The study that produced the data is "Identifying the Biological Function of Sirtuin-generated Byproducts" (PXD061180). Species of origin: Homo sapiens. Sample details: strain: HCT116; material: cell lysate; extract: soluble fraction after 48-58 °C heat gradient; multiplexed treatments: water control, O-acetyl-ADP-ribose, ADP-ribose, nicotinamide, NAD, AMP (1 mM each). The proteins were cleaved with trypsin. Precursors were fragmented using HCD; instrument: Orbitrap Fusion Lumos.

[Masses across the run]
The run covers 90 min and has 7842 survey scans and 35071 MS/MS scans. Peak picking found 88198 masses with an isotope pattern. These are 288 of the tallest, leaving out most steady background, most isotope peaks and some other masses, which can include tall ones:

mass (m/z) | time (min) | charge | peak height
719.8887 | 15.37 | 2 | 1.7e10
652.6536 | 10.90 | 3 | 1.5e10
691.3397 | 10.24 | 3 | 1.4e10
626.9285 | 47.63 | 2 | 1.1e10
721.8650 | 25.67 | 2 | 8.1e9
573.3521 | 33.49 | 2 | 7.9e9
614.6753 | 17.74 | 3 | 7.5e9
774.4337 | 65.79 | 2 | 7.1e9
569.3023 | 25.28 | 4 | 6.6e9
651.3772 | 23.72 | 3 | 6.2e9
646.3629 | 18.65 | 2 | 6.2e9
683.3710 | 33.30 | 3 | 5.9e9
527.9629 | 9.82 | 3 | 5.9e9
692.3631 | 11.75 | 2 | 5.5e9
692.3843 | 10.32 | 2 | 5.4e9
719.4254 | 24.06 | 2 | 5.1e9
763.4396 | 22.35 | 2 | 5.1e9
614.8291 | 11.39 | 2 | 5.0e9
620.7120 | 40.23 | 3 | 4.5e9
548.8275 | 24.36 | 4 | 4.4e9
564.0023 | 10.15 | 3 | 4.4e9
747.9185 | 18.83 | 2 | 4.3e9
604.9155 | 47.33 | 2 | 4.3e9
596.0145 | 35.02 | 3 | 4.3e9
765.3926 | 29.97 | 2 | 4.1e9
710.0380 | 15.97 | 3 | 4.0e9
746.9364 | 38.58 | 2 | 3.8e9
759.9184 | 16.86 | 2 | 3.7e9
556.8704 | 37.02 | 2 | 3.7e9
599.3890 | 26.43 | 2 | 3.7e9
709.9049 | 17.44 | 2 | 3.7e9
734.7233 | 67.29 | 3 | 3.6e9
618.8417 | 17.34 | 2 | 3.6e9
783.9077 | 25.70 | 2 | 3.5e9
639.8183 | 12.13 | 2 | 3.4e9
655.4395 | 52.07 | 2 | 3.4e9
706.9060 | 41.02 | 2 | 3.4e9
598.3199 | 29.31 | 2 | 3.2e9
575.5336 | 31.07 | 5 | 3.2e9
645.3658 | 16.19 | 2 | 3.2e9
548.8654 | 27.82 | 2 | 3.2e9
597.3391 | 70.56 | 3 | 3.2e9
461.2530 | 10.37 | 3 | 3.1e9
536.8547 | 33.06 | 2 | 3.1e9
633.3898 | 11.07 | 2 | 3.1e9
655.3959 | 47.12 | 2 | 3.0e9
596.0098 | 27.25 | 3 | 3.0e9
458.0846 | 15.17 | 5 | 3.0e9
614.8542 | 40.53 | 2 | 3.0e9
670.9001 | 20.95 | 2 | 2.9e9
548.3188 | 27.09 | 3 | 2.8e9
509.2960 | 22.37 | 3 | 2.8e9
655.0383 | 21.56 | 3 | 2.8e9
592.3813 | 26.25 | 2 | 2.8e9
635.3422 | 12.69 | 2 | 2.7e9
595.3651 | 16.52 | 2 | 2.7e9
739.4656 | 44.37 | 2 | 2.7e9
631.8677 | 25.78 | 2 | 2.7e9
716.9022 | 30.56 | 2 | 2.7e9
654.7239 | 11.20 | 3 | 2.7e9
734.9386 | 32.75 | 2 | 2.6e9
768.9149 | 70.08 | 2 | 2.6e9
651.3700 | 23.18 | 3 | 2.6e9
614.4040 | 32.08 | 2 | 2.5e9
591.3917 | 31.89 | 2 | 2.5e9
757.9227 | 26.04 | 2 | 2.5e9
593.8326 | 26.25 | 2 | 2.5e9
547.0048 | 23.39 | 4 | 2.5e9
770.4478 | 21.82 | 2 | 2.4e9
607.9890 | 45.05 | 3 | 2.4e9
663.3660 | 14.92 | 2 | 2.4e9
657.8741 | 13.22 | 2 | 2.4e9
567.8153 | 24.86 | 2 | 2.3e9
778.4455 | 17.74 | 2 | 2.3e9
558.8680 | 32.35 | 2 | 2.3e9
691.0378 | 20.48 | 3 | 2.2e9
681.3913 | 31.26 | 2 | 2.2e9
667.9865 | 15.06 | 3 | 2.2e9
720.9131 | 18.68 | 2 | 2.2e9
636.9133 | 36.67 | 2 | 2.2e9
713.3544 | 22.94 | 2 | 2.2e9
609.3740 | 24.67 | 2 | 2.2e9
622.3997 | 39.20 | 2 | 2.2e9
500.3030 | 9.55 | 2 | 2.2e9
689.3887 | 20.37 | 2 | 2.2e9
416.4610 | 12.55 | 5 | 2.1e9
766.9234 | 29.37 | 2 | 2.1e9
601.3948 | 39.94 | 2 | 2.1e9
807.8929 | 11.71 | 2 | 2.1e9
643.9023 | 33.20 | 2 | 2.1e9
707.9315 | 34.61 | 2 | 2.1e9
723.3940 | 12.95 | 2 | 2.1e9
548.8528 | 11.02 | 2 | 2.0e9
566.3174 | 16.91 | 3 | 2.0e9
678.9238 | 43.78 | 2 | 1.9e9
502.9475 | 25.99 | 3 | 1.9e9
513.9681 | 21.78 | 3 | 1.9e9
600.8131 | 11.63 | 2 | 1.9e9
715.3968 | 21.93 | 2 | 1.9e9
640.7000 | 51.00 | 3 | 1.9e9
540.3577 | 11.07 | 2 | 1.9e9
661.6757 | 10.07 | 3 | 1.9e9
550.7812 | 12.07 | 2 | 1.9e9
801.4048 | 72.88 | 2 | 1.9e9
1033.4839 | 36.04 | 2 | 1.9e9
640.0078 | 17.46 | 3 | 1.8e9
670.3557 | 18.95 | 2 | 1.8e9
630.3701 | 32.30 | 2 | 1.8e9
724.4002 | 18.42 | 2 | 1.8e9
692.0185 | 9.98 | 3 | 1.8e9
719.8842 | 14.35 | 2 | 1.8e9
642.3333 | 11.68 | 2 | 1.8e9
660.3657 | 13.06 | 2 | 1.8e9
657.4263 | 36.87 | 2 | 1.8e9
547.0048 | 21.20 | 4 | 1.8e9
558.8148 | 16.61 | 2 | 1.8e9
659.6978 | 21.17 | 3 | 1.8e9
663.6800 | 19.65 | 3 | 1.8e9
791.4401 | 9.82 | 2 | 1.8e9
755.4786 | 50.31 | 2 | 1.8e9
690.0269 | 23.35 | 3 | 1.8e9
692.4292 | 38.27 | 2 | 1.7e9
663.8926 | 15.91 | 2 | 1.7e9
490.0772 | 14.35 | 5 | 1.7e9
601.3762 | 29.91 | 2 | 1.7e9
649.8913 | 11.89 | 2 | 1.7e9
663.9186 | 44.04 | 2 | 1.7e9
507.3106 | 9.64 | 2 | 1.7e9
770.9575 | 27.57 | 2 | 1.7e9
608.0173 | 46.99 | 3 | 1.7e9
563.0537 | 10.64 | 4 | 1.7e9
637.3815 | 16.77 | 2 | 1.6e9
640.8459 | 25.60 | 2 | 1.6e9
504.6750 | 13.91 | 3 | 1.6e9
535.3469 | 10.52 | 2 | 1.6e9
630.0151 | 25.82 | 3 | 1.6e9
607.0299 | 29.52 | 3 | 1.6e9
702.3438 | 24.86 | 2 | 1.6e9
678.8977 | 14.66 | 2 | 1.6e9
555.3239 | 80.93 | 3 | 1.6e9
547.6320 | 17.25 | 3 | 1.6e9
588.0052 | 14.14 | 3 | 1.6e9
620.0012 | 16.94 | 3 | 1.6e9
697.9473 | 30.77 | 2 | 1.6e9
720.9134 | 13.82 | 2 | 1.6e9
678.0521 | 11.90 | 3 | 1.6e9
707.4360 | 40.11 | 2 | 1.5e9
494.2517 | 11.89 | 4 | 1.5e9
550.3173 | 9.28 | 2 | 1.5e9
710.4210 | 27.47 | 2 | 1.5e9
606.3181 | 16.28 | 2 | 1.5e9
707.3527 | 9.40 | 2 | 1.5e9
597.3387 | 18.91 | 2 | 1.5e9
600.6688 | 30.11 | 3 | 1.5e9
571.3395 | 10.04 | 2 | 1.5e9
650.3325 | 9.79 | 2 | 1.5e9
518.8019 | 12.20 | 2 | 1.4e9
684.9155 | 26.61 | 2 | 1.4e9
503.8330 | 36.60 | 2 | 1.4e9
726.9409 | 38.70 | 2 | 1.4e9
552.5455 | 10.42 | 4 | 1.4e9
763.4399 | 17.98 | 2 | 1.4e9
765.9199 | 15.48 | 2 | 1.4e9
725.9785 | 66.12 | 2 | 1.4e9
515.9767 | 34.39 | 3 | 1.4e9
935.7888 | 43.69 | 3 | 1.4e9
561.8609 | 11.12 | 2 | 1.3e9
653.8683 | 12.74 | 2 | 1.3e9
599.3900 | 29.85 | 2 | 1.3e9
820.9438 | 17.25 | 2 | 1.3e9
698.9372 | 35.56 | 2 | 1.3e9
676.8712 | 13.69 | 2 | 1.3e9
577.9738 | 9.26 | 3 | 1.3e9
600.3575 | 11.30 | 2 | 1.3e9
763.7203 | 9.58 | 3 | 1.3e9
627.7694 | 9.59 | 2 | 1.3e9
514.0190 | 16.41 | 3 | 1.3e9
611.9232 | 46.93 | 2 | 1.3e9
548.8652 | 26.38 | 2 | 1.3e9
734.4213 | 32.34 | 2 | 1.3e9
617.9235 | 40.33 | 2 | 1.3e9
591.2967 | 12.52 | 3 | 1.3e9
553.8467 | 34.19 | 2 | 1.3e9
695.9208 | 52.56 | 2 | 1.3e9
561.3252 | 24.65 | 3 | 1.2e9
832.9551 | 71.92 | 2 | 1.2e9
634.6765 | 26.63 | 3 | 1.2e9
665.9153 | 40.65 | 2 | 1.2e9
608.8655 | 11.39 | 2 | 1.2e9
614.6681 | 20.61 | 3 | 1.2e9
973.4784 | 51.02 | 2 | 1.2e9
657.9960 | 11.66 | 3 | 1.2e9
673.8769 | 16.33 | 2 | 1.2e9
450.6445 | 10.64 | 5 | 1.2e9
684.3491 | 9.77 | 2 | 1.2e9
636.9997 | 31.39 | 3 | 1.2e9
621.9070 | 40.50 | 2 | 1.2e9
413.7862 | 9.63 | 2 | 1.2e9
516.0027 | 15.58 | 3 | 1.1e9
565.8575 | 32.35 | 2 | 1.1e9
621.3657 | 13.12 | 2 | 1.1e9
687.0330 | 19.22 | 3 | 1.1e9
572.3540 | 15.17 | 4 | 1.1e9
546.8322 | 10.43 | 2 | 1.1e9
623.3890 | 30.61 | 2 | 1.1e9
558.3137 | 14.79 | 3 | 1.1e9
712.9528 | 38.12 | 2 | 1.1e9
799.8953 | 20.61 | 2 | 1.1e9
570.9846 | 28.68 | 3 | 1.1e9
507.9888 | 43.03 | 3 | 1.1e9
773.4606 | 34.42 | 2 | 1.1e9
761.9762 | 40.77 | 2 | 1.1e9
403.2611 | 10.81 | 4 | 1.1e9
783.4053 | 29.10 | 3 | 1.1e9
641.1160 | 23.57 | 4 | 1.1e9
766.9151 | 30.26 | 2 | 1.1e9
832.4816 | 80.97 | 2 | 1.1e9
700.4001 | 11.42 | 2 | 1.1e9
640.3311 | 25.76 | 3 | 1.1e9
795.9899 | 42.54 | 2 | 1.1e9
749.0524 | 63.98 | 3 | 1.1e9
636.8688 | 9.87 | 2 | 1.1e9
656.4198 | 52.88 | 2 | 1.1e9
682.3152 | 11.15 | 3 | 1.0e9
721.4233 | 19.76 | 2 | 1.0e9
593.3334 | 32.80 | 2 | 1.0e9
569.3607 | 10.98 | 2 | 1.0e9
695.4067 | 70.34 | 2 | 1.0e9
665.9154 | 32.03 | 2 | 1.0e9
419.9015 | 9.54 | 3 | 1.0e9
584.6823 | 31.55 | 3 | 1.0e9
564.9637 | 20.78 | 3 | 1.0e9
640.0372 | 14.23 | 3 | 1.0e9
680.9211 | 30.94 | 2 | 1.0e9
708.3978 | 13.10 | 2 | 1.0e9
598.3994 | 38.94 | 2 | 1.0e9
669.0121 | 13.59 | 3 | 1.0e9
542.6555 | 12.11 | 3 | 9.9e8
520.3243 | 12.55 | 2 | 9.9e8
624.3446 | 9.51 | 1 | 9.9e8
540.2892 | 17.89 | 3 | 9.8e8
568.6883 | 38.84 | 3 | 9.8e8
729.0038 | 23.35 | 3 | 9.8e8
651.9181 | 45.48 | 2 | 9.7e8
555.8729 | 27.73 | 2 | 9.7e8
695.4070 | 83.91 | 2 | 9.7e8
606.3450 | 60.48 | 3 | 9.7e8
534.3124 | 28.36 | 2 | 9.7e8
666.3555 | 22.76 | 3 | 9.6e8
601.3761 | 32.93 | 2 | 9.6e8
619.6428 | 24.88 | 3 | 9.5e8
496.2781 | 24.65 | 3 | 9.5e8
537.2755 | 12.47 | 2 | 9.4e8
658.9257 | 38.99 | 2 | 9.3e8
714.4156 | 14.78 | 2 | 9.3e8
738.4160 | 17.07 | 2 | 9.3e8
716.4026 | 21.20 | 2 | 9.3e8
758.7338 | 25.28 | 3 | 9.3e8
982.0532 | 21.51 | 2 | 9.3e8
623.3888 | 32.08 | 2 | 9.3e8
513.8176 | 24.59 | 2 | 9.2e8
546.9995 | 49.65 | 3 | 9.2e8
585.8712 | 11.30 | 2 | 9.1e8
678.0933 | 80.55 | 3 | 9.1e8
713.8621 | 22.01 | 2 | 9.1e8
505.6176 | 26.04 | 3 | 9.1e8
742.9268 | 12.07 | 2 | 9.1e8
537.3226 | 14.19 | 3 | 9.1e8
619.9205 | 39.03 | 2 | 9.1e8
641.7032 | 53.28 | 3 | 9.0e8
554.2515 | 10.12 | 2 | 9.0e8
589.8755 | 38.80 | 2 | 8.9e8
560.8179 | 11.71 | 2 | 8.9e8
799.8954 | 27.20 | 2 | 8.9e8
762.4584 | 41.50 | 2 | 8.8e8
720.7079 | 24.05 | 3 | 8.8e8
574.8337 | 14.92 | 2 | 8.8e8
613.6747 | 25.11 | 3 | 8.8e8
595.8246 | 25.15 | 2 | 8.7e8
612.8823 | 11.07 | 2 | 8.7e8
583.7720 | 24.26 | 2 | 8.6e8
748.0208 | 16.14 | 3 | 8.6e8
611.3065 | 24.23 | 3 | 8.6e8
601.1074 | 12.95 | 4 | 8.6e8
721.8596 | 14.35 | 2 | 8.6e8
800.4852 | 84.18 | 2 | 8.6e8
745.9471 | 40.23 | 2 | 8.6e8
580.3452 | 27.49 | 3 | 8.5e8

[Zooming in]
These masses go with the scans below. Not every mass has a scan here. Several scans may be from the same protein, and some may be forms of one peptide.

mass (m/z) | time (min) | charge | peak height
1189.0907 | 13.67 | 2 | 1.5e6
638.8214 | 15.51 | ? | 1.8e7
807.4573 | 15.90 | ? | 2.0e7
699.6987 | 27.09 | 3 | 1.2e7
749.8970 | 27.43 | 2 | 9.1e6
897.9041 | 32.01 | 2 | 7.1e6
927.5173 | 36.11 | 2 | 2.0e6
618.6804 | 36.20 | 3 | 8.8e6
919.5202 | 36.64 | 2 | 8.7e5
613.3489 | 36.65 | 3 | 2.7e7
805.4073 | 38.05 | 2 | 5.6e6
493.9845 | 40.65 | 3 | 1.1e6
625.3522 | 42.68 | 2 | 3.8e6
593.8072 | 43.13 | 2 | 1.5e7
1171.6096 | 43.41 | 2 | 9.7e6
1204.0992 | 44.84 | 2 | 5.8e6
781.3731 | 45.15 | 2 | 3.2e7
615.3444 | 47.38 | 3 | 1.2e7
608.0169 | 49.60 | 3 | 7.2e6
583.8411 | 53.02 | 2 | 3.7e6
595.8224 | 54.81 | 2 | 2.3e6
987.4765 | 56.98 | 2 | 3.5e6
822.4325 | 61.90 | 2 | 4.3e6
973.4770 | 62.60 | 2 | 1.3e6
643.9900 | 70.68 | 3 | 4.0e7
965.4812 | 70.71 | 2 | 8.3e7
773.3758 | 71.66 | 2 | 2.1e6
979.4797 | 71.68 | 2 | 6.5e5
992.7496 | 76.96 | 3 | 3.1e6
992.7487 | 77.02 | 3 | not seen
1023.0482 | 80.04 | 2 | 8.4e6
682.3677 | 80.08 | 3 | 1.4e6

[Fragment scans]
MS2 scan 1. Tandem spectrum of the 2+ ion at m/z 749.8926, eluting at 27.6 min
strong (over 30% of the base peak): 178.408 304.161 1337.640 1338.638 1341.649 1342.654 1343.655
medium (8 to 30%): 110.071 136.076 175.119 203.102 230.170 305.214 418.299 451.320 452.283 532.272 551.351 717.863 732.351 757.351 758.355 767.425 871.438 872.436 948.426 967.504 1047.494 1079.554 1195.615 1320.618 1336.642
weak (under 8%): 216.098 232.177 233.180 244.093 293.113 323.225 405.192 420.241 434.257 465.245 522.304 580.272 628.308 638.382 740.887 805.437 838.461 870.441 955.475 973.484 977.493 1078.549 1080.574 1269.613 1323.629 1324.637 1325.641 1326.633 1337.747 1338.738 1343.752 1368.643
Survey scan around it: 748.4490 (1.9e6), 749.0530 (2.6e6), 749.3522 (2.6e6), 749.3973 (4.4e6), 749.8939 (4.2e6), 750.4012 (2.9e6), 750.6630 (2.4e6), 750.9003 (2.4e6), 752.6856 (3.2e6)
Peaks accounted for:
mz,ion
175.119,y1
304.161,y2
305.214,cleaved tag
452.283,b1
532.272,y4
551.351,b2
638.382,b3
732.351,y6
740.887,parent-H2O^2+
767.425,b4
838.461,b5
948.426,y8
967.504,b6
1047.494,y9
1195.615,b8
Best hit: [+304.2071]-FVSEAELDER [99%]
Source protein: PSME3-interacting protein (PSME3IP1, Q9GZU8)

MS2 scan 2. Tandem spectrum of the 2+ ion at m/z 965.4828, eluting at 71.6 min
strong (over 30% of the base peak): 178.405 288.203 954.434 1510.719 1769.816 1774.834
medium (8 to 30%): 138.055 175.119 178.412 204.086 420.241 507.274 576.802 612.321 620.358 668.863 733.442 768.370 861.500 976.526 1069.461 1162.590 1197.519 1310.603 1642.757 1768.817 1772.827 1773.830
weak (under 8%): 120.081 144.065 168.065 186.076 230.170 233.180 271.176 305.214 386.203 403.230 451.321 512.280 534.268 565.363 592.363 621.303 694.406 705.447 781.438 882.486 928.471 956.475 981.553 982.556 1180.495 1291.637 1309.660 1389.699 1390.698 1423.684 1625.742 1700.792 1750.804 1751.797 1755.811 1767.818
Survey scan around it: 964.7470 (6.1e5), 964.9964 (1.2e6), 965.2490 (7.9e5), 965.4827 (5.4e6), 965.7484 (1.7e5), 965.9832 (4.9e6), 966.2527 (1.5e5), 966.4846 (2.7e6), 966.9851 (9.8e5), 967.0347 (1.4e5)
Peaks accounted for:
mz,ion
120.081,imm F
175.119,y1
271.176,y2-NH3
288.203,y2
305.214,cleaved tag
386.203,y3-NH3
403.230,y3
420.241,b1
507.274,b2
534.268,y4
592.363,a3
620.358,b3
621.303,y5
705.447,a4
733.442,b4
768.370,y6
861.500,b5
954.434,y8
956.475,parent-H2O^2+
976.526,b6
1069.461,y9
1162.590,b8
1180.495,y10-NH3
1197.519,y10
1291.637,b9-H2O
1309.660,b9
1310.603,y11
1423.684,y12
1510.719,y13
1625.742,b12-NH3
1642.757,b12
Best hit: [+304.2071]-DSLLQDGEFSMDLR [99%]
Source protein: Profilin-1 (PFN1, P07737)

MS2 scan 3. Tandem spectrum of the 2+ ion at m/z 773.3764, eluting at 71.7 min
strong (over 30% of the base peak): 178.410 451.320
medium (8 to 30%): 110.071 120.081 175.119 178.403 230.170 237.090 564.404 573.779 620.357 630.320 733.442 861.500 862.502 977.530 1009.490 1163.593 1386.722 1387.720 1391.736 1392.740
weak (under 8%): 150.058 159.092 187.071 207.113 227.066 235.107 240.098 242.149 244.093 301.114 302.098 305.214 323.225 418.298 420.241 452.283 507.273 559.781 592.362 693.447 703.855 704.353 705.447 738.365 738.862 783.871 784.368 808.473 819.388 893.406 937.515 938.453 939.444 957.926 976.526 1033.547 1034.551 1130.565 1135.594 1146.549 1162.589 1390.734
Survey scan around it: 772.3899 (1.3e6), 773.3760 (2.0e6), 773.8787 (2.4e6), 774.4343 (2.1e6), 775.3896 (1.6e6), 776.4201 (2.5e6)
Compared with scan 2, the neutral mass is about 384.21 Da lighter. Shared peaks include that scan's b1, b2, b3, b4, b5, b6 and b8. Shifted by that mass: that scan's y4 to 150.058 (y1 here), y5 to 237.090 (y2 here).
Peaks accounted for:
mz,ion
120.081,imm F
150.058,y1
237.090,y2
301.114,int. QDG
302.098,int. DGE
305.214,cleaved tag
420.241,b1
507.273,b2
592.362,a3
620.357,b3
705.447,a4
733.442,b4
861.500,b5
862.502,b5 isotope
976.526,b6
1033.547,b7
1034.551,b7 isotope
1162.589,b8
Best hit: [+304.2071]-DSLLQDGEFSM [99%]
Source protein: Profilin-1 (PFN1, P07737)

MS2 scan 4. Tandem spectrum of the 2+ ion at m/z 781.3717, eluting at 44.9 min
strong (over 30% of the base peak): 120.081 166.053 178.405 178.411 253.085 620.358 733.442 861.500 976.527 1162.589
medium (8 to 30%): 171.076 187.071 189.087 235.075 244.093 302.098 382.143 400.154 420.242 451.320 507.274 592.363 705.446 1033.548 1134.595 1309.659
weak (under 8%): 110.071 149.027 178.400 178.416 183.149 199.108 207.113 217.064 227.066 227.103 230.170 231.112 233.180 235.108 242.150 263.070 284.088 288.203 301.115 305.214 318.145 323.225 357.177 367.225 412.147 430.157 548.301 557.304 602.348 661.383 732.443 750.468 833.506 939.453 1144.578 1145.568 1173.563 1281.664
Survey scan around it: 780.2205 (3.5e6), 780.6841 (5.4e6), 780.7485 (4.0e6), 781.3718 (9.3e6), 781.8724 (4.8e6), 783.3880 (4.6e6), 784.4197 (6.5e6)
Compared with scan 3, the neutral mass is about 15.99 Da heavier. Recurring here: that scan's b1, b2, b3, b4, b5, b6, b7 and b8. Shifted by that mass: scan 3's y1 to 166.053, y2 to 253.085.
Peaks accounted for:
mz,ion
120.081,imm F
166.053,y1
187.071,int. GE
189.087,y2-CH4SO
207.113,int. FS-CO
235.075,y2-H2O
235.108,int. FS
242.150,int. LQ
244.093,int. QD
253.085,y2
284.088,int. DGE-H2O
301.115,int. QDG
302.098,int. DGE
305.214,cleaved tag
357.177,int. LQD
382.143,y3-H2O
400.154,y3
420.242,b1
430.157,int. QDGE
507.274,b2
592.363,a3
602.348,b3-H2O
620.358,b3
705.446,a4
733.442,b4
833.506,a5
861.500,b5
976.527,b6
1033.548,b7
1134.595,a8
1144.578,b8-H2O
1145.568,b8-NH3
1162.589,b8
1281.664,a9
1309.659,b9
Best hit: [+304.2071]-DSLLQDGEFSM[+15.9949] [99%]
Source protein: Profilin-1 (PFN1, P07737)

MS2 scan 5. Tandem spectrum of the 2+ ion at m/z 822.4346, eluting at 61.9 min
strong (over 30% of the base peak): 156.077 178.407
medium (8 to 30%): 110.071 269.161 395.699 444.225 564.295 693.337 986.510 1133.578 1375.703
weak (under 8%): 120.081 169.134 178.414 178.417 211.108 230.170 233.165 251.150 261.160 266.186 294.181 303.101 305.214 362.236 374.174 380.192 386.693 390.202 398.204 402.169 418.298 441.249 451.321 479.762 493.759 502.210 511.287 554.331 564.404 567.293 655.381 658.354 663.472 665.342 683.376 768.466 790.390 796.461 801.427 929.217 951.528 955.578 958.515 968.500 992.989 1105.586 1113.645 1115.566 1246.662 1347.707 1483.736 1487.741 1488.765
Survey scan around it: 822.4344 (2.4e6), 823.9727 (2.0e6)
Peaks accounted for:
mz,ion
110.071,imm H
120.081,imm F
156.077,y1
233.165,int. FL-CO
251.150,y2-H2O
261.160,int. FL
269.161,y2
294.181,int. PPV
305.214,cleaved tag
362.236,b1
380.192,y3-H2O
390.202,int. FLE
398.204,y3
441.249,int. PPVF
511.287,y4
554.331,int. PPVFL
564.295,b3
658.354,y5
665.342,a4
683.376,int. PPVFLE
693.337,b4
790.390,b5
951.528,y8
958.515,a7
968.500,b7-H2O
986.510,b7
1105.586,a8
1115.566,b8-H2O
1133.578,b8
1246.662,b9
1347.707,a10
1375.703,b10
Best hit: [+304.2071]-GSDEPPVFLEIH [99%]
Source protein: Cytosol aminopeptidase (LAP3, P28838)

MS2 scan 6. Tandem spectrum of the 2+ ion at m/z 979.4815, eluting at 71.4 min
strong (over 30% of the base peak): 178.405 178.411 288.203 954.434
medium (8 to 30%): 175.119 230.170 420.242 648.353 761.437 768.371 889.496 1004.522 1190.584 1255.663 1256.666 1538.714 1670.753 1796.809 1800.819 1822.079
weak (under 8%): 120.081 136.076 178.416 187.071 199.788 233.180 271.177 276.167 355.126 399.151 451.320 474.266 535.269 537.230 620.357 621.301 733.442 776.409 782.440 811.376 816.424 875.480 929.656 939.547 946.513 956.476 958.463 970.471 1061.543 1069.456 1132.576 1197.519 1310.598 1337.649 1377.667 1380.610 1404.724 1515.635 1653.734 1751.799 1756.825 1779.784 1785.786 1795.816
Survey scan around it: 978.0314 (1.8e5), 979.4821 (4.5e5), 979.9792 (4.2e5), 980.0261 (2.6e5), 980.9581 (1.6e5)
Compared with scan 2, the neutral mass is about 28.00 Da heavier. Recurring here: scan 2's y1, y2, y5, y6, y8, y9, y10 and y11. Shifted by that mass: scan 2's b2 to 535.269, b3 to 648.353, b4 to 761.437, b5 to 889.496, b6 to 1004.522.
Peaks accounted for:
mz,ion
120.081,imm F
175.119,y1
187.071,int. GE
271.177,y2-NH3
288.203,y2
420.242,b1
535.269,b2
620.357,a3
621.301,y5
648.353,b3
733.442,a4
761.437,b4
768.371,y6
889.496,b5
954.434,y8
970.471,parent-H2O^2+
1004.522,b6
1061.543,b7
1069.456,y9
1190.584,b8
1197.519,y10
1310.598,y11
1337.649,b9
1538.714,y13
1653.734,b12-NH3
1670.753,b12
Best hit: [+304.2071]-DS[+27.9949]LLQDGEFSMDLR [90%]
Source protein: Profilin-1 (PFN1, P07737)

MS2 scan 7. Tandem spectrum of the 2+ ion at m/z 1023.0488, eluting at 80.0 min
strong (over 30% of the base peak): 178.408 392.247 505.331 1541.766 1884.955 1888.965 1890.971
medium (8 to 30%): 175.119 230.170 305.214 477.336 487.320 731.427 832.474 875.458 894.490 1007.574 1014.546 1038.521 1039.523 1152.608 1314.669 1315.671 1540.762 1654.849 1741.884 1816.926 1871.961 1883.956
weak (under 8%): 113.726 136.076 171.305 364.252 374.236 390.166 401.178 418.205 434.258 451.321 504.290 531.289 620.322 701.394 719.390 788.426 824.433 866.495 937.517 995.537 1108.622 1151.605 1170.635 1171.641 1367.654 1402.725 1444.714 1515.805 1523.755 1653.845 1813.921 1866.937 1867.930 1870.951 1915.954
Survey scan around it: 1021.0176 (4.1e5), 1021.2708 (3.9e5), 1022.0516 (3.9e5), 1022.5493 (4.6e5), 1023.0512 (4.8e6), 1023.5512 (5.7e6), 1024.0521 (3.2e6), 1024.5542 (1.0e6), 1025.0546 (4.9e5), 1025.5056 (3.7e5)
Peaks accounted for:
mz,ion
136.076,imm Y
175.119,y1
305.214,cleaved tag
364.252,a1
390.166,int. PEY
392.247,b1
401.178,y3-NH3
418.205,y3
477.336,a2
487.320,b2-H2O
505.331,b2
531.289,y4
701.394,y6
731.427,b4
788.426,y7
866.495,a5
875.458,y8
894.490,b5
1007.574,b6
1038.521,y9
1039.523,y9 isotope
1151.605,y10
1152.608,y10 isotope
1170.635,b7
1171.641,b7 isotope
1314.669,y11
1540.762,y13
1653.845,y14
Best hit: [+304.2071]-SLPEYLYSSGLLQDR [99%]
Source protein: Acyl-coenzyme A thioesterase MBLAC2 (MBLAC2, Q68D91)

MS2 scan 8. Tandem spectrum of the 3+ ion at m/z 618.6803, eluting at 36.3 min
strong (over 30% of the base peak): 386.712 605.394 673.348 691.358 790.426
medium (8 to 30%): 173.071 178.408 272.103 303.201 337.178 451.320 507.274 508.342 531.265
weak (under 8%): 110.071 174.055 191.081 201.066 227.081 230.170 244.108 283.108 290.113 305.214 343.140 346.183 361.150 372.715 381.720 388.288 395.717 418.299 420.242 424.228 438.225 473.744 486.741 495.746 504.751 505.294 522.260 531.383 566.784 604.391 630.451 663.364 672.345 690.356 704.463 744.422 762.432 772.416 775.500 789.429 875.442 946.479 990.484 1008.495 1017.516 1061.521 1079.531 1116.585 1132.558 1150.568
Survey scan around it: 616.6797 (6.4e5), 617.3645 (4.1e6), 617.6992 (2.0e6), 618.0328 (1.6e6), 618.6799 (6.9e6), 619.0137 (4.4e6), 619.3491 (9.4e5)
Peaks accounted for:
mz,ion
290.113,int. W[+31.9898]A
303.201,y3^2+
305.214,cleaved tag
361.150,int. W[+31.9898]AA
420.242,b1
451.320,y1
507.274,b2
508.342,y2
605.394,y3
663.364,a4
673.348,b4-H2O
691.358,b4
704.463,y4
762.432,a5
772.416,b5-H2O
775.500,y5
790.426,b5
990.484,b6-H2O
1008.495,b6
1061.521,b7-H2O
1079.531,b7
1132.558,b8-H2O
1150.568,b8
Best hit: [+304.2071]-DSPSVW[+31.9898]AAVPGK[+304.2071] [90%]
Source protein: Profilin-1 (PFN1, P07737)

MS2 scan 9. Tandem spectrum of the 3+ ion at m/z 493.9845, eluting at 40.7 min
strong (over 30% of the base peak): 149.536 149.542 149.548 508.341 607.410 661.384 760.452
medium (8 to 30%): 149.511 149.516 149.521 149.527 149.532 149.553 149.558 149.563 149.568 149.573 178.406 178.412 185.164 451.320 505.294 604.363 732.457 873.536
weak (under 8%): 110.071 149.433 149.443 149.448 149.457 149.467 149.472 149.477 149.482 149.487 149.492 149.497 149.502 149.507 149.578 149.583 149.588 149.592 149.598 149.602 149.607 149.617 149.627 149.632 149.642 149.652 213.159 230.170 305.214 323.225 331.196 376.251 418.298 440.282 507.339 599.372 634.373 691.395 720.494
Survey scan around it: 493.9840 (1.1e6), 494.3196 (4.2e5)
Peaks accounted for:
mz,ion
185.164,int. VL-CO
213.159,int. VL
305.214,cleaved tag
376.251,b1
451.320,y1
505.294,b2
508.341,y2
604.363,b3
607.410,y3
661.384,b4
720.494,y4
732.457,a5
760.452,b5
873.536,b6
Best hit: [+304.2071]-AEVGVLVGK[+304.2071] [99%]
Source protein: Profilin-1 (PFN1, P07737)

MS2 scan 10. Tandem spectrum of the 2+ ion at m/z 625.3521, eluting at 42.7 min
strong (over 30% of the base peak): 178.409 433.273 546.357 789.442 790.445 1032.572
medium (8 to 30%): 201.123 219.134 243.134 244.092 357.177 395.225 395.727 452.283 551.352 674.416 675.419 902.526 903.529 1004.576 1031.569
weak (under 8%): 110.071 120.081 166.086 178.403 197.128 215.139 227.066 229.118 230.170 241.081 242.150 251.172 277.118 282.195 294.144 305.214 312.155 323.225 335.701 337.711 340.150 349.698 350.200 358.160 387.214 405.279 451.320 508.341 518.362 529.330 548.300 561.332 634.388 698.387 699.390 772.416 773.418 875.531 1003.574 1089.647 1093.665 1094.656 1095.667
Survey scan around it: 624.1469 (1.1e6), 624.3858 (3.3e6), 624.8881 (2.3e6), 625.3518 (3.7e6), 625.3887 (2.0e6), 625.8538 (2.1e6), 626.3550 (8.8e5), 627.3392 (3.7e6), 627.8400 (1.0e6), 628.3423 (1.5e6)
Peaks accounted for:
mz,ion
201.123,y2-H2O
219.134,y2
305.214,cleaved tag
340.150,int. DLE-H2O
357.177,int. IQD
358.160,int. DLE
405.279,a1
433.273,b1
518.362,a2
529.330,b2-NH3
546.357,b2
674.416,b3
772.416,b4-NH3
789.442,b4
902.526,b5
1003.574,a6
1031.569,b6
Best hit: [+304.2071]-QIQDLELS [99%]
Source protein: Cytosol aminopeptidase (LAP3, P28838)

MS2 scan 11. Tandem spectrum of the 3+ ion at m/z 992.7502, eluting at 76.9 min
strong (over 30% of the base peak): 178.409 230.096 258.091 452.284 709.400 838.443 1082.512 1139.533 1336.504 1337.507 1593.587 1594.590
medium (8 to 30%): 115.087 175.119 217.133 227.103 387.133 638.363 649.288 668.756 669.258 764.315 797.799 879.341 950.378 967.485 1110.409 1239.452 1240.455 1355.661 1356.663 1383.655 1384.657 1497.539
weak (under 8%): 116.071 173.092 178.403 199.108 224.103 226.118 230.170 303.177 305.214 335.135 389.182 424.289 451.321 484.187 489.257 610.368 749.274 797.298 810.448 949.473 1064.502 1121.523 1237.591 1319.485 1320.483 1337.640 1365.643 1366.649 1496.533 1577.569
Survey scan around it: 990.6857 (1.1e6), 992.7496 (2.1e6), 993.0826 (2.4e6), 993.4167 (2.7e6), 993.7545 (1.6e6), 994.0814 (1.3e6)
Peaks accounted for:
mz,ion
175.119,y1
199.108,int. PE-CO
227.103,int. PE
230.096,int. PC[+57.0215]-CO
258.091,int. PC[+57.0215]
303.177,y2
305.214,cleaved tag
387.133,int. C[+57.0215]PE
424.289,a1
452.284,b1
484.187,int. PC[+57.0215]PE
489.257,y3
610.368,a2
638.363,b2
649.288,y4
668.756,y10^2+
669.258,y10^2+ isotope
709.400,b3
764.315,y5
797.298,y12^2+
810.448,a4
838.443,b4
879.341,y6
949.473,b5-H2O
950.378,y7
967.485,b5
1064.502,b6-H2O
1082.512,b6
1110.409,y8
1121.523,b7-H2O
1139.533,b7
1239.452,y9
1240.455,y9 isotope
1319.485,y10-NH3
1320.483,y10-NH3 isotope
1336.504,y10
1337.507,y10 isotope
1355.661,a9
1356.663,a9 isotope
1365.643,b9-H2O
1366.649,b9-H2O isotope
1383.655,b9
1384.657,b9 isotope
1496.533,y11
1593.587,y12
1594.590,y12 isotope
Best hit: [+304.2071]-FWAEEDGPFPC[+57.0215]PEC[+57.0215]ADDC[+57.0215]WQR [99%]
Source protein: E3 ubiquitin-protein ligase RNF187 (RNF187, Q5TA31)

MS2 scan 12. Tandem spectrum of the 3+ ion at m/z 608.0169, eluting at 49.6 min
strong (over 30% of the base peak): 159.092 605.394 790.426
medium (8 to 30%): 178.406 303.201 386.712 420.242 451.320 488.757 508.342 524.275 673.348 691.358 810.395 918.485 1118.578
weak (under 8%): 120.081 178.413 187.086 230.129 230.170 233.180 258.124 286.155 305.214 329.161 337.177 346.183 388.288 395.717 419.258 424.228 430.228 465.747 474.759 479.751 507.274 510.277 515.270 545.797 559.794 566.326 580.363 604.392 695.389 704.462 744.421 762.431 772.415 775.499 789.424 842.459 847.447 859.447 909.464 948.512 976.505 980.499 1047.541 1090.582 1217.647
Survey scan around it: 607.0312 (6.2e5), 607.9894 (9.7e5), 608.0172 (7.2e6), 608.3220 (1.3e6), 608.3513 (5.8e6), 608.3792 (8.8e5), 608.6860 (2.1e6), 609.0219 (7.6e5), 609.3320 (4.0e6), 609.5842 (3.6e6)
Against scan 8, the neutral mass is about 31.99 Da lighter. Shared peaks include that scan's b4, b5, y1, y2, y3, y3^2+, y4 and y5. Moved by the same mass: scan 8's b6 to 976.505, b7 to 1047.541, b8 to 1118.578.
Peaks accounted for:
mz,ion
159.092,imm W
230.129,int. WA-CO
258.124,int. WA
286.155,int. VW
303.201,y3^2+
305.214,cleaved tag
329.161,int. WAA
420.242,b1
451.320,y1
507.274,b2
508.342,y2
605.394,y3
673.348,b4-H2O
691.358,b4
704.462,y4
762.431,a5
772.415,b5-H2O
775.499,y5
790.426,b5
948.512,a6
976.505,b6
1047.541,b7
1090.582,a8
1118.578,b8
1217.647,b9
Best hit: [+304.2071]-DSPSVWAAVPGK[+304.2071] [99%]
Source protein: Profilin-1 (PFN1, P07737)

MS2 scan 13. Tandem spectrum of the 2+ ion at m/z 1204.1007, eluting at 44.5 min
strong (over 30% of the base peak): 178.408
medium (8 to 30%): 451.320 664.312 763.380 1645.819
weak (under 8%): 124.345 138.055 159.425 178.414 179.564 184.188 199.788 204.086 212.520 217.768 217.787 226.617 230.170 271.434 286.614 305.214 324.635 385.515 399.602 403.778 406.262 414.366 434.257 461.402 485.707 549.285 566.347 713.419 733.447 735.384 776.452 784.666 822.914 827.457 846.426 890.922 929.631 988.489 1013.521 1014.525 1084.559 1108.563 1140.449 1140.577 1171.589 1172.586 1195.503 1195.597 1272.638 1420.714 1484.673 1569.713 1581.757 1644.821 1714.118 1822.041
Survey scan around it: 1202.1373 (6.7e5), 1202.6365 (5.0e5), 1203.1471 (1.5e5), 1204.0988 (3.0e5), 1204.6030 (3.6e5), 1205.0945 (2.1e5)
Peaks accounted for:
mz,ion
305.214,cleaved tag
406.262,a1
434.257,b1
451.320,y1
549.285,b2
566.347,y2
664.312,b3
713.419,y3
735.384,a4
763.380,b4
822.914,y12^2+
827.457,y4
988.489,b6
1013.521,y6
1014.525,y6 isotope
1084.559,y7
1171.589,y8
1195.597,parent-NH3^2+
1272.638,y9
1644.821,y12
Best hit: [+304.2071]-EDDVPQFTSAGENFDK[+304.2071] [99%]
Source protein: Cytosol aminopeptidase (LAP3, P28838)

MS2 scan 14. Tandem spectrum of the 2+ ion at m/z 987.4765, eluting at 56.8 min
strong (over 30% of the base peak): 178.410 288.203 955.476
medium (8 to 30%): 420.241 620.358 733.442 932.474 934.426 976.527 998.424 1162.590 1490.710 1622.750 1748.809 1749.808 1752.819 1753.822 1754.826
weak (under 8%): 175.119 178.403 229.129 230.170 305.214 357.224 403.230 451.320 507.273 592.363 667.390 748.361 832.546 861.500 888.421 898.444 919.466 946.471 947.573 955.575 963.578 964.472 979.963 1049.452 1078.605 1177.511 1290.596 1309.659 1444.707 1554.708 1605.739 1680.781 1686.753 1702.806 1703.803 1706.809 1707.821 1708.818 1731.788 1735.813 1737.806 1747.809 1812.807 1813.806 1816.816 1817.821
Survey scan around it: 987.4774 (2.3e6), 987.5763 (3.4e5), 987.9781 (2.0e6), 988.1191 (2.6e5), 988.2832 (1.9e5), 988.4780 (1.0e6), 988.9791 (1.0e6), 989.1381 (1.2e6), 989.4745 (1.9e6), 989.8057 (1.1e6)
Compared with scan 6, the neutral mass is about 15.99 Da heavier. Recurring here: that scan's b1, y1 and y2. Moved by the same mass: that scan's b12 to 1686.753, y13 to 1554.708.
Peaks accounted for:
mz,ion
175.119,y1
288.203,y2
305.214,cleaved tag
403.230,y3
420.241,b1
507.273,b2
592.363,a3
620.358,b3
733.442,b4
748.361,y6-CH4SO
861.500,b5
934.426,y8-CH4SO
955.476,parent-CH4SO^2+
976.527,b6
998.424,y8
1049.452,y9-CH4SO
1162.590,b8
1177.511,y10-CH4SO
1290.596,y11-CH4SO
1309.659,b9
1490.710,y13-CH4SO
1554.708,y13
1622.750,b12-CH4SO
1686.753,b12
Best hit: [+304.2071]-DSLLQDGEFS[+27.9949]M[+15.9949]DLR [90%]
Source protein: Profilin-1 (PFN1, P07737)

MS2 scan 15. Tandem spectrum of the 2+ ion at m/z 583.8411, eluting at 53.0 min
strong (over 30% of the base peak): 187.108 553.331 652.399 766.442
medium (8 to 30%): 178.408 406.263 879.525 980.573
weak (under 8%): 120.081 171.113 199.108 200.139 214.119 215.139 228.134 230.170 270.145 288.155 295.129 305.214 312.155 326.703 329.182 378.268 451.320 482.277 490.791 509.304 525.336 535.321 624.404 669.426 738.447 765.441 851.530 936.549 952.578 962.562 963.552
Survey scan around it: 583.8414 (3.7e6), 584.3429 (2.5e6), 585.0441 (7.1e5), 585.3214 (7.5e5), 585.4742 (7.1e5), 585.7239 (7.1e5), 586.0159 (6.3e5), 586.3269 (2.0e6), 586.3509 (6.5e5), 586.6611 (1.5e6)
Peaks accounted for:
mz,ion
120.081,imm F
171.113,int. TP-CO
187.108,y2
199.108,int. TP
200.139,int. NI-CO
214.119,int. VN
215.139,int. IT
228.134,int. NI
270.145,y3-H2O
288.155,y3
305.214,cleaved tag
329.182,int. NIT
378.268,a1
406.263,b1
525.336,a2
535.321,b2-H2O
553.331,b2
624.404,a3
652.399,b3
738.447,a4
766.442,b4
851.530,a5
879.525,b5
952.578,a6
962.562,b6-H2O
963.552,b6-NH3
980.573,b6
Best hit: [+304.2071]-TFVNITPA [99%]
Source protein: Profilin-1 (PFN1, P07737)

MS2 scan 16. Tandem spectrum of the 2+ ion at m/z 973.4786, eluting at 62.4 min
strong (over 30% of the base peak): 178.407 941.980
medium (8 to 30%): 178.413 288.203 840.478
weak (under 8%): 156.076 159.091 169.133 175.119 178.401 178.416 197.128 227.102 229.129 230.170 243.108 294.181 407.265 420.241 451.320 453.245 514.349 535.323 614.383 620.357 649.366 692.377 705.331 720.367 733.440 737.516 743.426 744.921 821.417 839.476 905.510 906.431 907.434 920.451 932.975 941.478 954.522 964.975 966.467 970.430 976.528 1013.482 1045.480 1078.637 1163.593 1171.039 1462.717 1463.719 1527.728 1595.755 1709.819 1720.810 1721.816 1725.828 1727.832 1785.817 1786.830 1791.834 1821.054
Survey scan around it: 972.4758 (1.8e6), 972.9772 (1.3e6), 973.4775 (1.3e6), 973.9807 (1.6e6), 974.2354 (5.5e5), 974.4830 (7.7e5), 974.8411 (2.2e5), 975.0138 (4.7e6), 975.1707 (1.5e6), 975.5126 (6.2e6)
Relative to scan 2, the neutral mass is about 15.99 Da heavier. Recurring here: scan 2's b1, b3, b4, b6, y1 and y2. Moved by the same mass: that scan's y8 to 970.430.
Peaks accounted for:
mz,ion
175.119,y1
288.203,y2
420.241,b1
620.357,b3
720.367,y6-CH4SO
733.440,b4
906.431,y8-CH4SO
907.434,y8-CH4SO isotope
941.478,parent-CH4SO^2+
970.430,y8
976.528,b6
1462.717,y13-CH4SO
Best hit: [+304.2071]-DSLLQDGEFSM[+15.9949]DLR [90%]
Source protein: Profilin-1 (PFN1, P07737)

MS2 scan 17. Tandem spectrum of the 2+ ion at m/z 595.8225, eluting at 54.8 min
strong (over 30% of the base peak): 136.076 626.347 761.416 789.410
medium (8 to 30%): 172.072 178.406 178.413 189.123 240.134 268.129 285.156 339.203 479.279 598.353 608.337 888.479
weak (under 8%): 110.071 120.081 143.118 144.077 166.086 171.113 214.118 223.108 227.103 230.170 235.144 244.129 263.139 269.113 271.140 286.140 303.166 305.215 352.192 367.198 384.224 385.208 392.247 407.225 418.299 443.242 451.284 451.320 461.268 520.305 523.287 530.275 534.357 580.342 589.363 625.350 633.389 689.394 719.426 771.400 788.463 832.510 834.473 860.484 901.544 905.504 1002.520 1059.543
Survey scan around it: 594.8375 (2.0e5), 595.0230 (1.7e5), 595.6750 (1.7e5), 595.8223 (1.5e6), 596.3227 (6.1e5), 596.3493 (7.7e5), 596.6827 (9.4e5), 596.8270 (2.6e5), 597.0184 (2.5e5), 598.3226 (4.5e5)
Peaks accounted for:
mz,ion
120.081,imm F
136.076,imm Y
144.077,int. NG-CO
171.113,y2-H2O
172.072,int. NG
189.123,y2
214.118,int. VN
235.144,int. YV-CO
263.139,int. YV
271.140,int. VNG
285.156,y3-H2O
286.140,y3-NH3
303.166,y3
305.215,cleaved tag
384.224,y4-H2O
385.208,y4-NH3
392.247,b1
451.284,a2
461.268,b2-H2O
479.279,b2
598.353,a3
608.337,b3-H2O
626.347,b3
761.416,a4
771.400,b4-H2O
789.410,b4
860.484,a5
888.479,b5
1002.520,b6
1059.543,b7
Best hit: [+304.2071]-SSFYVNGL [99%]
Source protein: Profilin-1 (PFN1, P07737)

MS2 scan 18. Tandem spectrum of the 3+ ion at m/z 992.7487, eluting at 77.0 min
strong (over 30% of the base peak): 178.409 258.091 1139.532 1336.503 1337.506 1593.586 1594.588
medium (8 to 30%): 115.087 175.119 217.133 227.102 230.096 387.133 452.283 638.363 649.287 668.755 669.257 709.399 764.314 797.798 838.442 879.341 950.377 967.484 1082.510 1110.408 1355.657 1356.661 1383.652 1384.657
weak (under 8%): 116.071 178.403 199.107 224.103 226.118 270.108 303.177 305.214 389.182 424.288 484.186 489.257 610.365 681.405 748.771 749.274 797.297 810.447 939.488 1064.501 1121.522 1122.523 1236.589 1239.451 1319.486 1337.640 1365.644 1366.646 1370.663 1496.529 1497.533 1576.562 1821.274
The same precursor as scan 11 and at about the same time. Shared peaks include scan 11's y7, y8, y9, y10, y10^2+, y11, y12 and y12^2+.
Peaks accounted for:
mz,ion
175.119,y1
199.107,int. PE-CO
227.102,int. PE
230.096,int. PC[+57.0215]-CO
258.091,int. PC[+57.0215]
270.108,int. DGP
303.177,y2
305.214,cleaved tag
387.133,int. C[+57.0215]PE
424.288,a1
452.283,b1
484.186,int. PC[+57.0215]PE
489.257,y3
610.365,a2
638.363,b2
649.287,y4
668.755,y10^2+
669.257,y10^2+ isotope
681.405,a3
709.399,b3
748.771,y11^2+
749.274,y11^2+ isotope
764.314,y5
797.297,y12^2+
810.447,a4
838.442,b4
879.341,y6
939.488,a5
950.377,y7
967.484,b5
1064.501,b6-H2O
1082.510,b6
1110.408,y8
1121.522,b7-H2O
1122.523,b7-H2O isotope
1139.532,b7
1236.589,b8
1239.451,y9
1319.486,y10-NH3
1336.503,y10
1337.506,y10 isotope
1355.657,a9
1356.661,a9 isotope
1365.644,b9-H2O
1366.646,b9-H2O isotope
1383.652,b9
1384.657,b9 isotope
1496.529,y11
1497.533,y11 isotope
1576.562,y12-NH3
1593.586,y12
1594.588,y12 isotope
Best hit: [+304.2071]-FWAEEDGPFPC[+57.0215]PEC[+57.0215]ADDC[+57.0215]WQR [99%]
Source protein: E3 ubiquitin-protein ligase RNF187 (RNF187, Q5TA31)

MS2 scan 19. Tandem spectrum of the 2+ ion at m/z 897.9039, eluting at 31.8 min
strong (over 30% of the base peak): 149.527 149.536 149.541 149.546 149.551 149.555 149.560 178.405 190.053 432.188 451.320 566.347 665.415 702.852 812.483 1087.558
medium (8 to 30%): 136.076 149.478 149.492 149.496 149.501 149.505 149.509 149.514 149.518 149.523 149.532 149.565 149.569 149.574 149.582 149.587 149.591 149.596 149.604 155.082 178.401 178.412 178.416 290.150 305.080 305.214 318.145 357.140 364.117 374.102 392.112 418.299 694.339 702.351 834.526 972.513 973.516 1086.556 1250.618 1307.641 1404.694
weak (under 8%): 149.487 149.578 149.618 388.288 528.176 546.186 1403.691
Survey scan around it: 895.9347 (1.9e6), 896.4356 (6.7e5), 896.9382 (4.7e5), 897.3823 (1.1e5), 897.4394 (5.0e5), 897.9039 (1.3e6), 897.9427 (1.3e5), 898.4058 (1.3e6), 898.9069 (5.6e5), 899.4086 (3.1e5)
Peaks accounted for:
mz,ion
136.076,imm Y
190.053,b1
305.080,b2
305.214,cleaved tag
318.145,int. PGY
357.140,int. DSPG
364.117,a3
374.102,b3-H2O
392.112,b3
432.188,int. PGYN
451.320,y1
528.176,b5-H2O
546.186,b5
566.347,y2
665.415,y3
702.351,y9^2+
812.483,y4
972.513,y5
973.516,y5 isotope
1086.556,y6
1087.558,y6 isotope
1403.691,y9
Best hit: [+42.0106]-M[+15.9949]DSPGYNC[+57.0215]FVDK[+304.2071] [99%]
Source protein: TBC1 domain family member 24 (TBC1D24, Q9ULP9)

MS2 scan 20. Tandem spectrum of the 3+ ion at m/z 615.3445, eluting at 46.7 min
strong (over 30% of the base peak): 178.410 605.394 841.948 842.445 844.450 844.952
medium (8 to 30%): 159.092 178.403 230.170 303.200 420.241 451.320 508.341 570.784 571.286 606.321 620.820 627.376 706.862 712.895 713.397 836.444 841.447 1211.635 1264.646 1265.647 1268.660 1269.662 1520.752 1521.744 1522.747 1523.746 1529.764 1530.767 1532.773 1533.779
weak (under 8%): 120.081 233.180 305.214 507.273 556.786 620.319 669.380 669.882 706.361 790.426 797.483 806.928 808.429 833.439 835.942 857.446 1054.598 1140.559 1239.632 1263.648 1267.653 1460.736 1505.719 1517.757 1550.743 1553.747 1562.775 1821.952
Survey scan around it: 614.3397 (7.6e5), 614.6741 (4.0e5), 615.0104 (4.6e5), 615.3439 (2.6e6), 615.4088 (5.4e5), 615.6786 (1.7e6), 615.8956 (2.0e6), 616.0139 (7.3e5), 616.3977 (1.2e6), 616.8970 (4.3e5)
Peaks accounted for: no ion series assigned
Best hit: none found

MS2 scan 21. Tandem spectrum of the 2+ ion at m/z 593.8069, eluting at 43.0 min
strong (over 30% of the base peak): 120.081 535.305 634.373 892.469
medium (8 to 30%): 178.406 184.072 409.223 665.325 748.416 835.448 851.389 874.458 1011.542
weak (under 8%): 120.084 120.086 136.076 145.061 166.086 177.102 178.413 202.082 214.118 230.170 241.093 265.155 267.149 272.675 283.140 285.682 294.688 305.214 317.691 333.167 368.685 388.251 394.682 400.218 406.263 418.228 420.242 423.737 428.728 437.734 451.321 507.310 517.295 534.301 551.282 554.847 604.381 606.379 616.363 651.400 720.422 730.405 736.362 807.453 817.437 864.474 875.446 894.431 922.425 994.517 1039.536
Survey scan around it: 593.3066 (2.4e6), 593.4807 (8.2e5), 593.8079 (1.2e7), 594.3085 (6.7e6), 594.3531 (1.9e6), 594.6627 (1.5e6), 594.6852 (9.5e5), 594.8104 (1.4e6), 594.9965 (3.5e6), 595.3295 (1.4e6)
Peaks accounted for: no ion series assigned
Best hit: no reliable match

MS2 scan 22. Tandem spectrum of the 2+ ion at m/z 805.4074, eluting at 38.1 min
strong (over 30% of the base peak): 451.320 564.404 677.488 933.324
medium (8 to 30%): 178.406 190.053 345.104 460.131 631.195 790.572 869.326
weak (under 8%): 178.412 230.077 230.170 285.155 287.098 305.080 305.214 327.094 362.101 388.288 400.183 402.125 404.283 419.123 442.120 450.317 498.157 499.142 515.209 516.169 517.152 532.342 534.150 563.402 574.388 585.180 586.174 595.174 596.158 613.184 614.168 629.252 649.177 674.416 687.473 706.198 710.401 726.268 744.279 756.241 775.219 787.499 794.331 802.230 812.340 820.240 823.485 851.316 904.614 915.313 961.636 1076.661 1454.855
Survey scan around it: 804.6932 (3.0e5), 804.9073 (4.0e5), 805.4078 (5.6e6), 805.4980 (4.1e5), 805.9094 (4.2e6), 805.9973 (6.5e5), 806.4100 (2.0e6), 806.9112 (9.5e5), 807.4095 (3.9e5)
Peaks accounted for:
mz,ion
190.053,b1
230.077,int. DGG
285.155,int. GNL
287.098,int. DGN
305.080,b2
305.214,cleaved tag
345.104,int. DGGD
362.101,b3
400.183,int. DGNL
402.125,int. DDGN
419.123,b4
451.320,y1
534.150,b5
564.404,y2
585.180,b6-CH4SO
649.177,b6
677.488,y3
706.198,b7
756.241,b8-CH4SO
790.572,y4
802.230,b8-H2O
820.240,b8
869.326,b9-CH4SO
904.614,y5
915.313,b9-H2O
933.324,b9
961.636,y6
1076.661,y7
Best hit: [+42.0106]-M[+15.9949]DGGDDGNLIIK[+304.2071] [99%]
Source protein: PSME3-interacting protein (PSME3IP1, Q9GZU8)

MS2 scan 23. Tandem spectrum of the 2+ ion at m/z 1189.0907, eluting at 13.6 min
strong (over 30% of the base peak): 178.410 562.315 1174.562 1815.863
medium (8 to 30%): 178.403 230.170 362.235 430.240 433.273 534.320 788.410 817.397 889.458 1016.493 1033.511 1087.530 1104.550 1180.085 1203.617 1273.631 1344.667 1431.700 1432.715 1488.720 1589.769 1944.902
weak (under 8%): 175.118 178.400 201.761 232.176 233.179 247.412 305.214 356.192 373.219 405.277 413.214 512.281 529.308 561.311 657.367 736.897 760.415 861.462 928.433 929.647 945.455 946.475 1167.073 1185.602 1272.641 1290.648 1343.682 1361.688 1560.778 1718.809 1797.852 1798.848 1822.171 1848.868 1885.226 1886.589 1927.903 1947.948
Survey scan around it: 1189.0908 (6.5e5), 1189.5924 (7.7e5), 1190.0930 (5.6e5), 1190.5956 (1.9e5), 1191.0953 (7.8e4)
Peaks accounted for:
mz,ion
175.118,y1
305.214,cleaved tag
356.192,y3-NH3
362.235,b1
373.219,y3
405.277,a2
413.214,y4-NH3
430.240,y4
433.273,b2
512.281,y5-NH3
529.308,y5
534.320,a3
562.315,b3
657.367,y6
760.415,a5
788.410,b5
817.397,y7
861.462,a6
889.458,b6
928.433,y8-NH3
945.455,y8
946.475,b7
1016.493,y9
1033.511,b8
1087.530,y10
1104.550,b9
1174.562,y11
1180.085,parent-H2O^2+
1185.602,b10-H2O
1203.617,b10
1272.641,b11-H2O
1273.631,y12
1290.648,b11
1343.682,b12-H2O
1344.667,y13
1361.688,b12
1431.700,y14
1432.715,b13
1488.720,y15
1560.778,b14
1589.769,y16
1718.809,y17
1797.852,y18-H2O
1798.848,y18-NH3
1815.863,y18
1848.868,b16
1944.902,y19
1947.948,b17
Best hit: [+304.2071]-GAEPETGSAVSAAQC[+57.0215]QVGPTR [99%]
Source protein: Translation initiation factor eIF2B subunit delta (EIF2B4, Q9UI10)

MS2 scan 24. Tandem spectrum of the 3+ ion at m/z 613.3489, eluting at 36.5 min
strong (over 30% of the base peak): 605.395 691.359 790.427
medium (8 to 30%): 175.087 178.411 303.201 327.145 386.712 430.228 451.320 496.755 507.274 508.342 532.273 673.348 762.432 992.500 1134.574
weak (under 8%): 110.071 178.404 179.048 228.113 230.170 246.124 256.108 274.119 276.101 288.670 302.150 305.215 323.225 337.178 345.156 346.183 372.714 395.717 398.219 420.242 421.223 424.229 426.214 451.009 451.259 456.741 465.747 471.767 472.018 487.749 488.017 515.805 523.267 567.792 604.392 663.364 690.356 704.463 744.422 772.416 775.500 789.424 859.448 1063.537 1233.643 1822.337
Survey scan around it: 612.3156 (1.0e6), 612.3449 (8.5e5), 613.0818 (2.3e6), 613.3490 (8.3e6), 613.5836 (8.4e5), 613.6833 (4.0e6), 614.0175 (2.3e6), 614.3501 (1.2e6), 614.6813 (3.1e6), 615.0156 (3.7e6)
Relative to scan 12, the neutral mass is about 16.00 Da heavier. Recurring here: that scan's b4, b5, y1, y2, y3, y3^2+, y4 and y5. Shifted by that mass: scan 12's b6 to 992.500, b7 to 1063.537, b8 to 1134.574, b9 to 1233.643.
Peaks accounted for:
mz,ion
246.124,int. W[+15.9949]A-CO
274.119,int. W[+15.9949]A
302.150,int. VW[+15.9949]
303.201,y3^2+
305.215,cleaved tag
345.156,int. W[+15.9949]AA
420.242,b1
451.320,y1
507.274,b2
508.342,y2
605.395,y3
663.364,a4
673.348,b4-H2O
691.359,b4
704.463,y4
762.432,a5
772.416,b5-H2O
775.500,y5
790.427,b5
992.500,b6
1063.537,b7
1134.574,b8
1233.643,b9
Best hit: [+304.2071]-DSPSVW[+15.9949]AAVPGK[+304.2071] [90%]
Source protein: Profilin-1 (PFN1, P07737)

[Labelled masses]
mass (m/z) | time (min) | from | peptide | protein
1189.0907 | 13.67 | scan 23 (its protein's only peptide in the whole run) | [+304.2071]-GAEPETGSAVSAAQC[+57.0215]QVGPTR | EIF2B4 (rests on one peptide)
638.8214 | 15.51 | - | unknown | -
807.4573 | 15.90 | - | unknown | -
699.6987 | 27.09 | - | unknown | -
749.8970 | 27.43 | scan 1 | [+304.2071]-FVSEAELDER | PSME3IP1
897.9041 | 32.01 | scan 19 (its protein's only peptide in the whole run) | [+42.0106]-M[+15.9949]DSPGYNC[+57.0215]FVDK[+304.2071] | TBC1D24 (rests on one peptide)
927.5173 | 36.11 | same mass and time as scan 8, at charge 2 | [+304.2071]-DSPSVW[+31.9898]AAVPGK[+304.2071] | PFN1
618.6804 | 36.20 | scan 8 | [+304.2071]-DSPSVW[+31.9898]AAVPGK[+304.2071] | PFN1
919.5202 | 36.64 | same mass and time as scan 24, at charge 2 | [+304.2071]-DSPSVW[+15.9949]AAVPGK[+304.2071] | PFN1
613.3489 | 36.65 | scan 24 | [+304.2071]-DSPSVW[+15.9949]AAVPGK[+304.2071] | PFN1
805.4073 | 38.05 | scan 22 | [+42.0106]-M[+15.9949]DGGDDGNLIIK[+304.2071] | PSME3IP1
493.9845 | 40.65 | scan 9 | [+304.2071]-AEVGVLVGK[+304.2071] | PFN1
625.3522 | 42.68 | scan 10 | [+304.2071]-QIQDLELS | LAP3
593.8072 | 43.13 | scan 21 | unknown | -
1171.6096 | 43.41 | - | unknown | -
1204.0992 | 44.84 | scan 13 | [+304.2071]-EDDVPQFTSAGENFDK[+304.2071] | LAP3
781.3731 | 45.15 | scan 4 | [+304.2071]-DSLLQDGEFSM[+15.9949] | PFN1
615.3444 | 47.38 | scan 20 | unknown | -
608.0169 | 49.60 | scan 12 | [+304.2071]-DSPSVWAAVPGK[+304.2071] | PFN1
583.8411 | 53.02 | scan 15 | [+304.2071]-TFVNITPA | PFN1
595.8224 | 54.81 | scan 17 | [+304.2071]-SSFYVNGL | PFN1
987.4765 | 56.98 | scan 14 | [+304.2071]-DSLLQDGEFS[+27.9949]M[+15.9949]DLR | PFN1
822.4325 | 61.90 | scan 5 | [+304.2071]-GSDEPPVFLEIH | LAP3
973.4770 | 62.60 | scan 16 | [+304.2071]-DSLLQDGEFSM[+15.9949]DLR | PFN1
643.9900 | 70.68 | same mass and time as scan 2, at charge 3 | [+304.2071]-DSLLQDGEFSMDLR | PFN1
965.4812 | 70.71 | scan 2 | [+304.2071]-DSLLQDGEFSMDLR | PFN1
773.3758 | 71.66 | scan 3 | [+304.2071]-DSLLQDGEFSM | PFN1
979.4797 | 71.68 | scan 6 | [+304.2071]-DS[+27.9949]LLQDGEFSMDLR | PFN1
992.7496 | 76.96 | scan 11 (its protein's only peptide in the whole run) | [+304.2071]-FWAEEDGPFPC[+57.0215]PEC[+57.0215]ADDC[+57.0215]WQR | RNF187 (rests on one peptide)
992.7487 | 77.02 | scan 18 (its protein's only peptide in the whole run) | [+304.2071]-FWAEEDGPFPC[+57.0215]PEC[+57.0215]ADDC[+57.0215]WQR | RNF187 (rests on one peptide)
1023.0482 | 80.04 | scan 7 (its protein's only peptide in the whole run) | [+304.2071]-SLPEYLYSSGLLQDR | MBLAC2 (rests on one peptide)
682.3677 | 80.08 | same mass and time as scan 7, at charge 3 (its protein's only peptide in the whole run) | [+304.2071]-SLPEYLYSSGLLQDR | MBLAC2 (rests on one peptide)

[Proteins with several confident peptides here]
- Scans 1 and 22: 2 peptides of PSME3-interacting protein (PSME3IP1, Q9GZU8). These scans cover residues 1-12 and 15-24 of its 254 residues.
- Scans 2, 3, 4, 6, 8, 9, 12, 14, 15, 16, 17 and 24: 6 peptides of Profilin-1 (PFN1, P07737). These scans cover residues 27-54, 57-64 and 76-89 of its 140 residues.
- Scans 5, 10 and 13: 3 peptides of Cytosol aminopeptidase (LAP3, P28838). These scans cover residues 46-61, 131-138 and 254-265 of its 519 residues.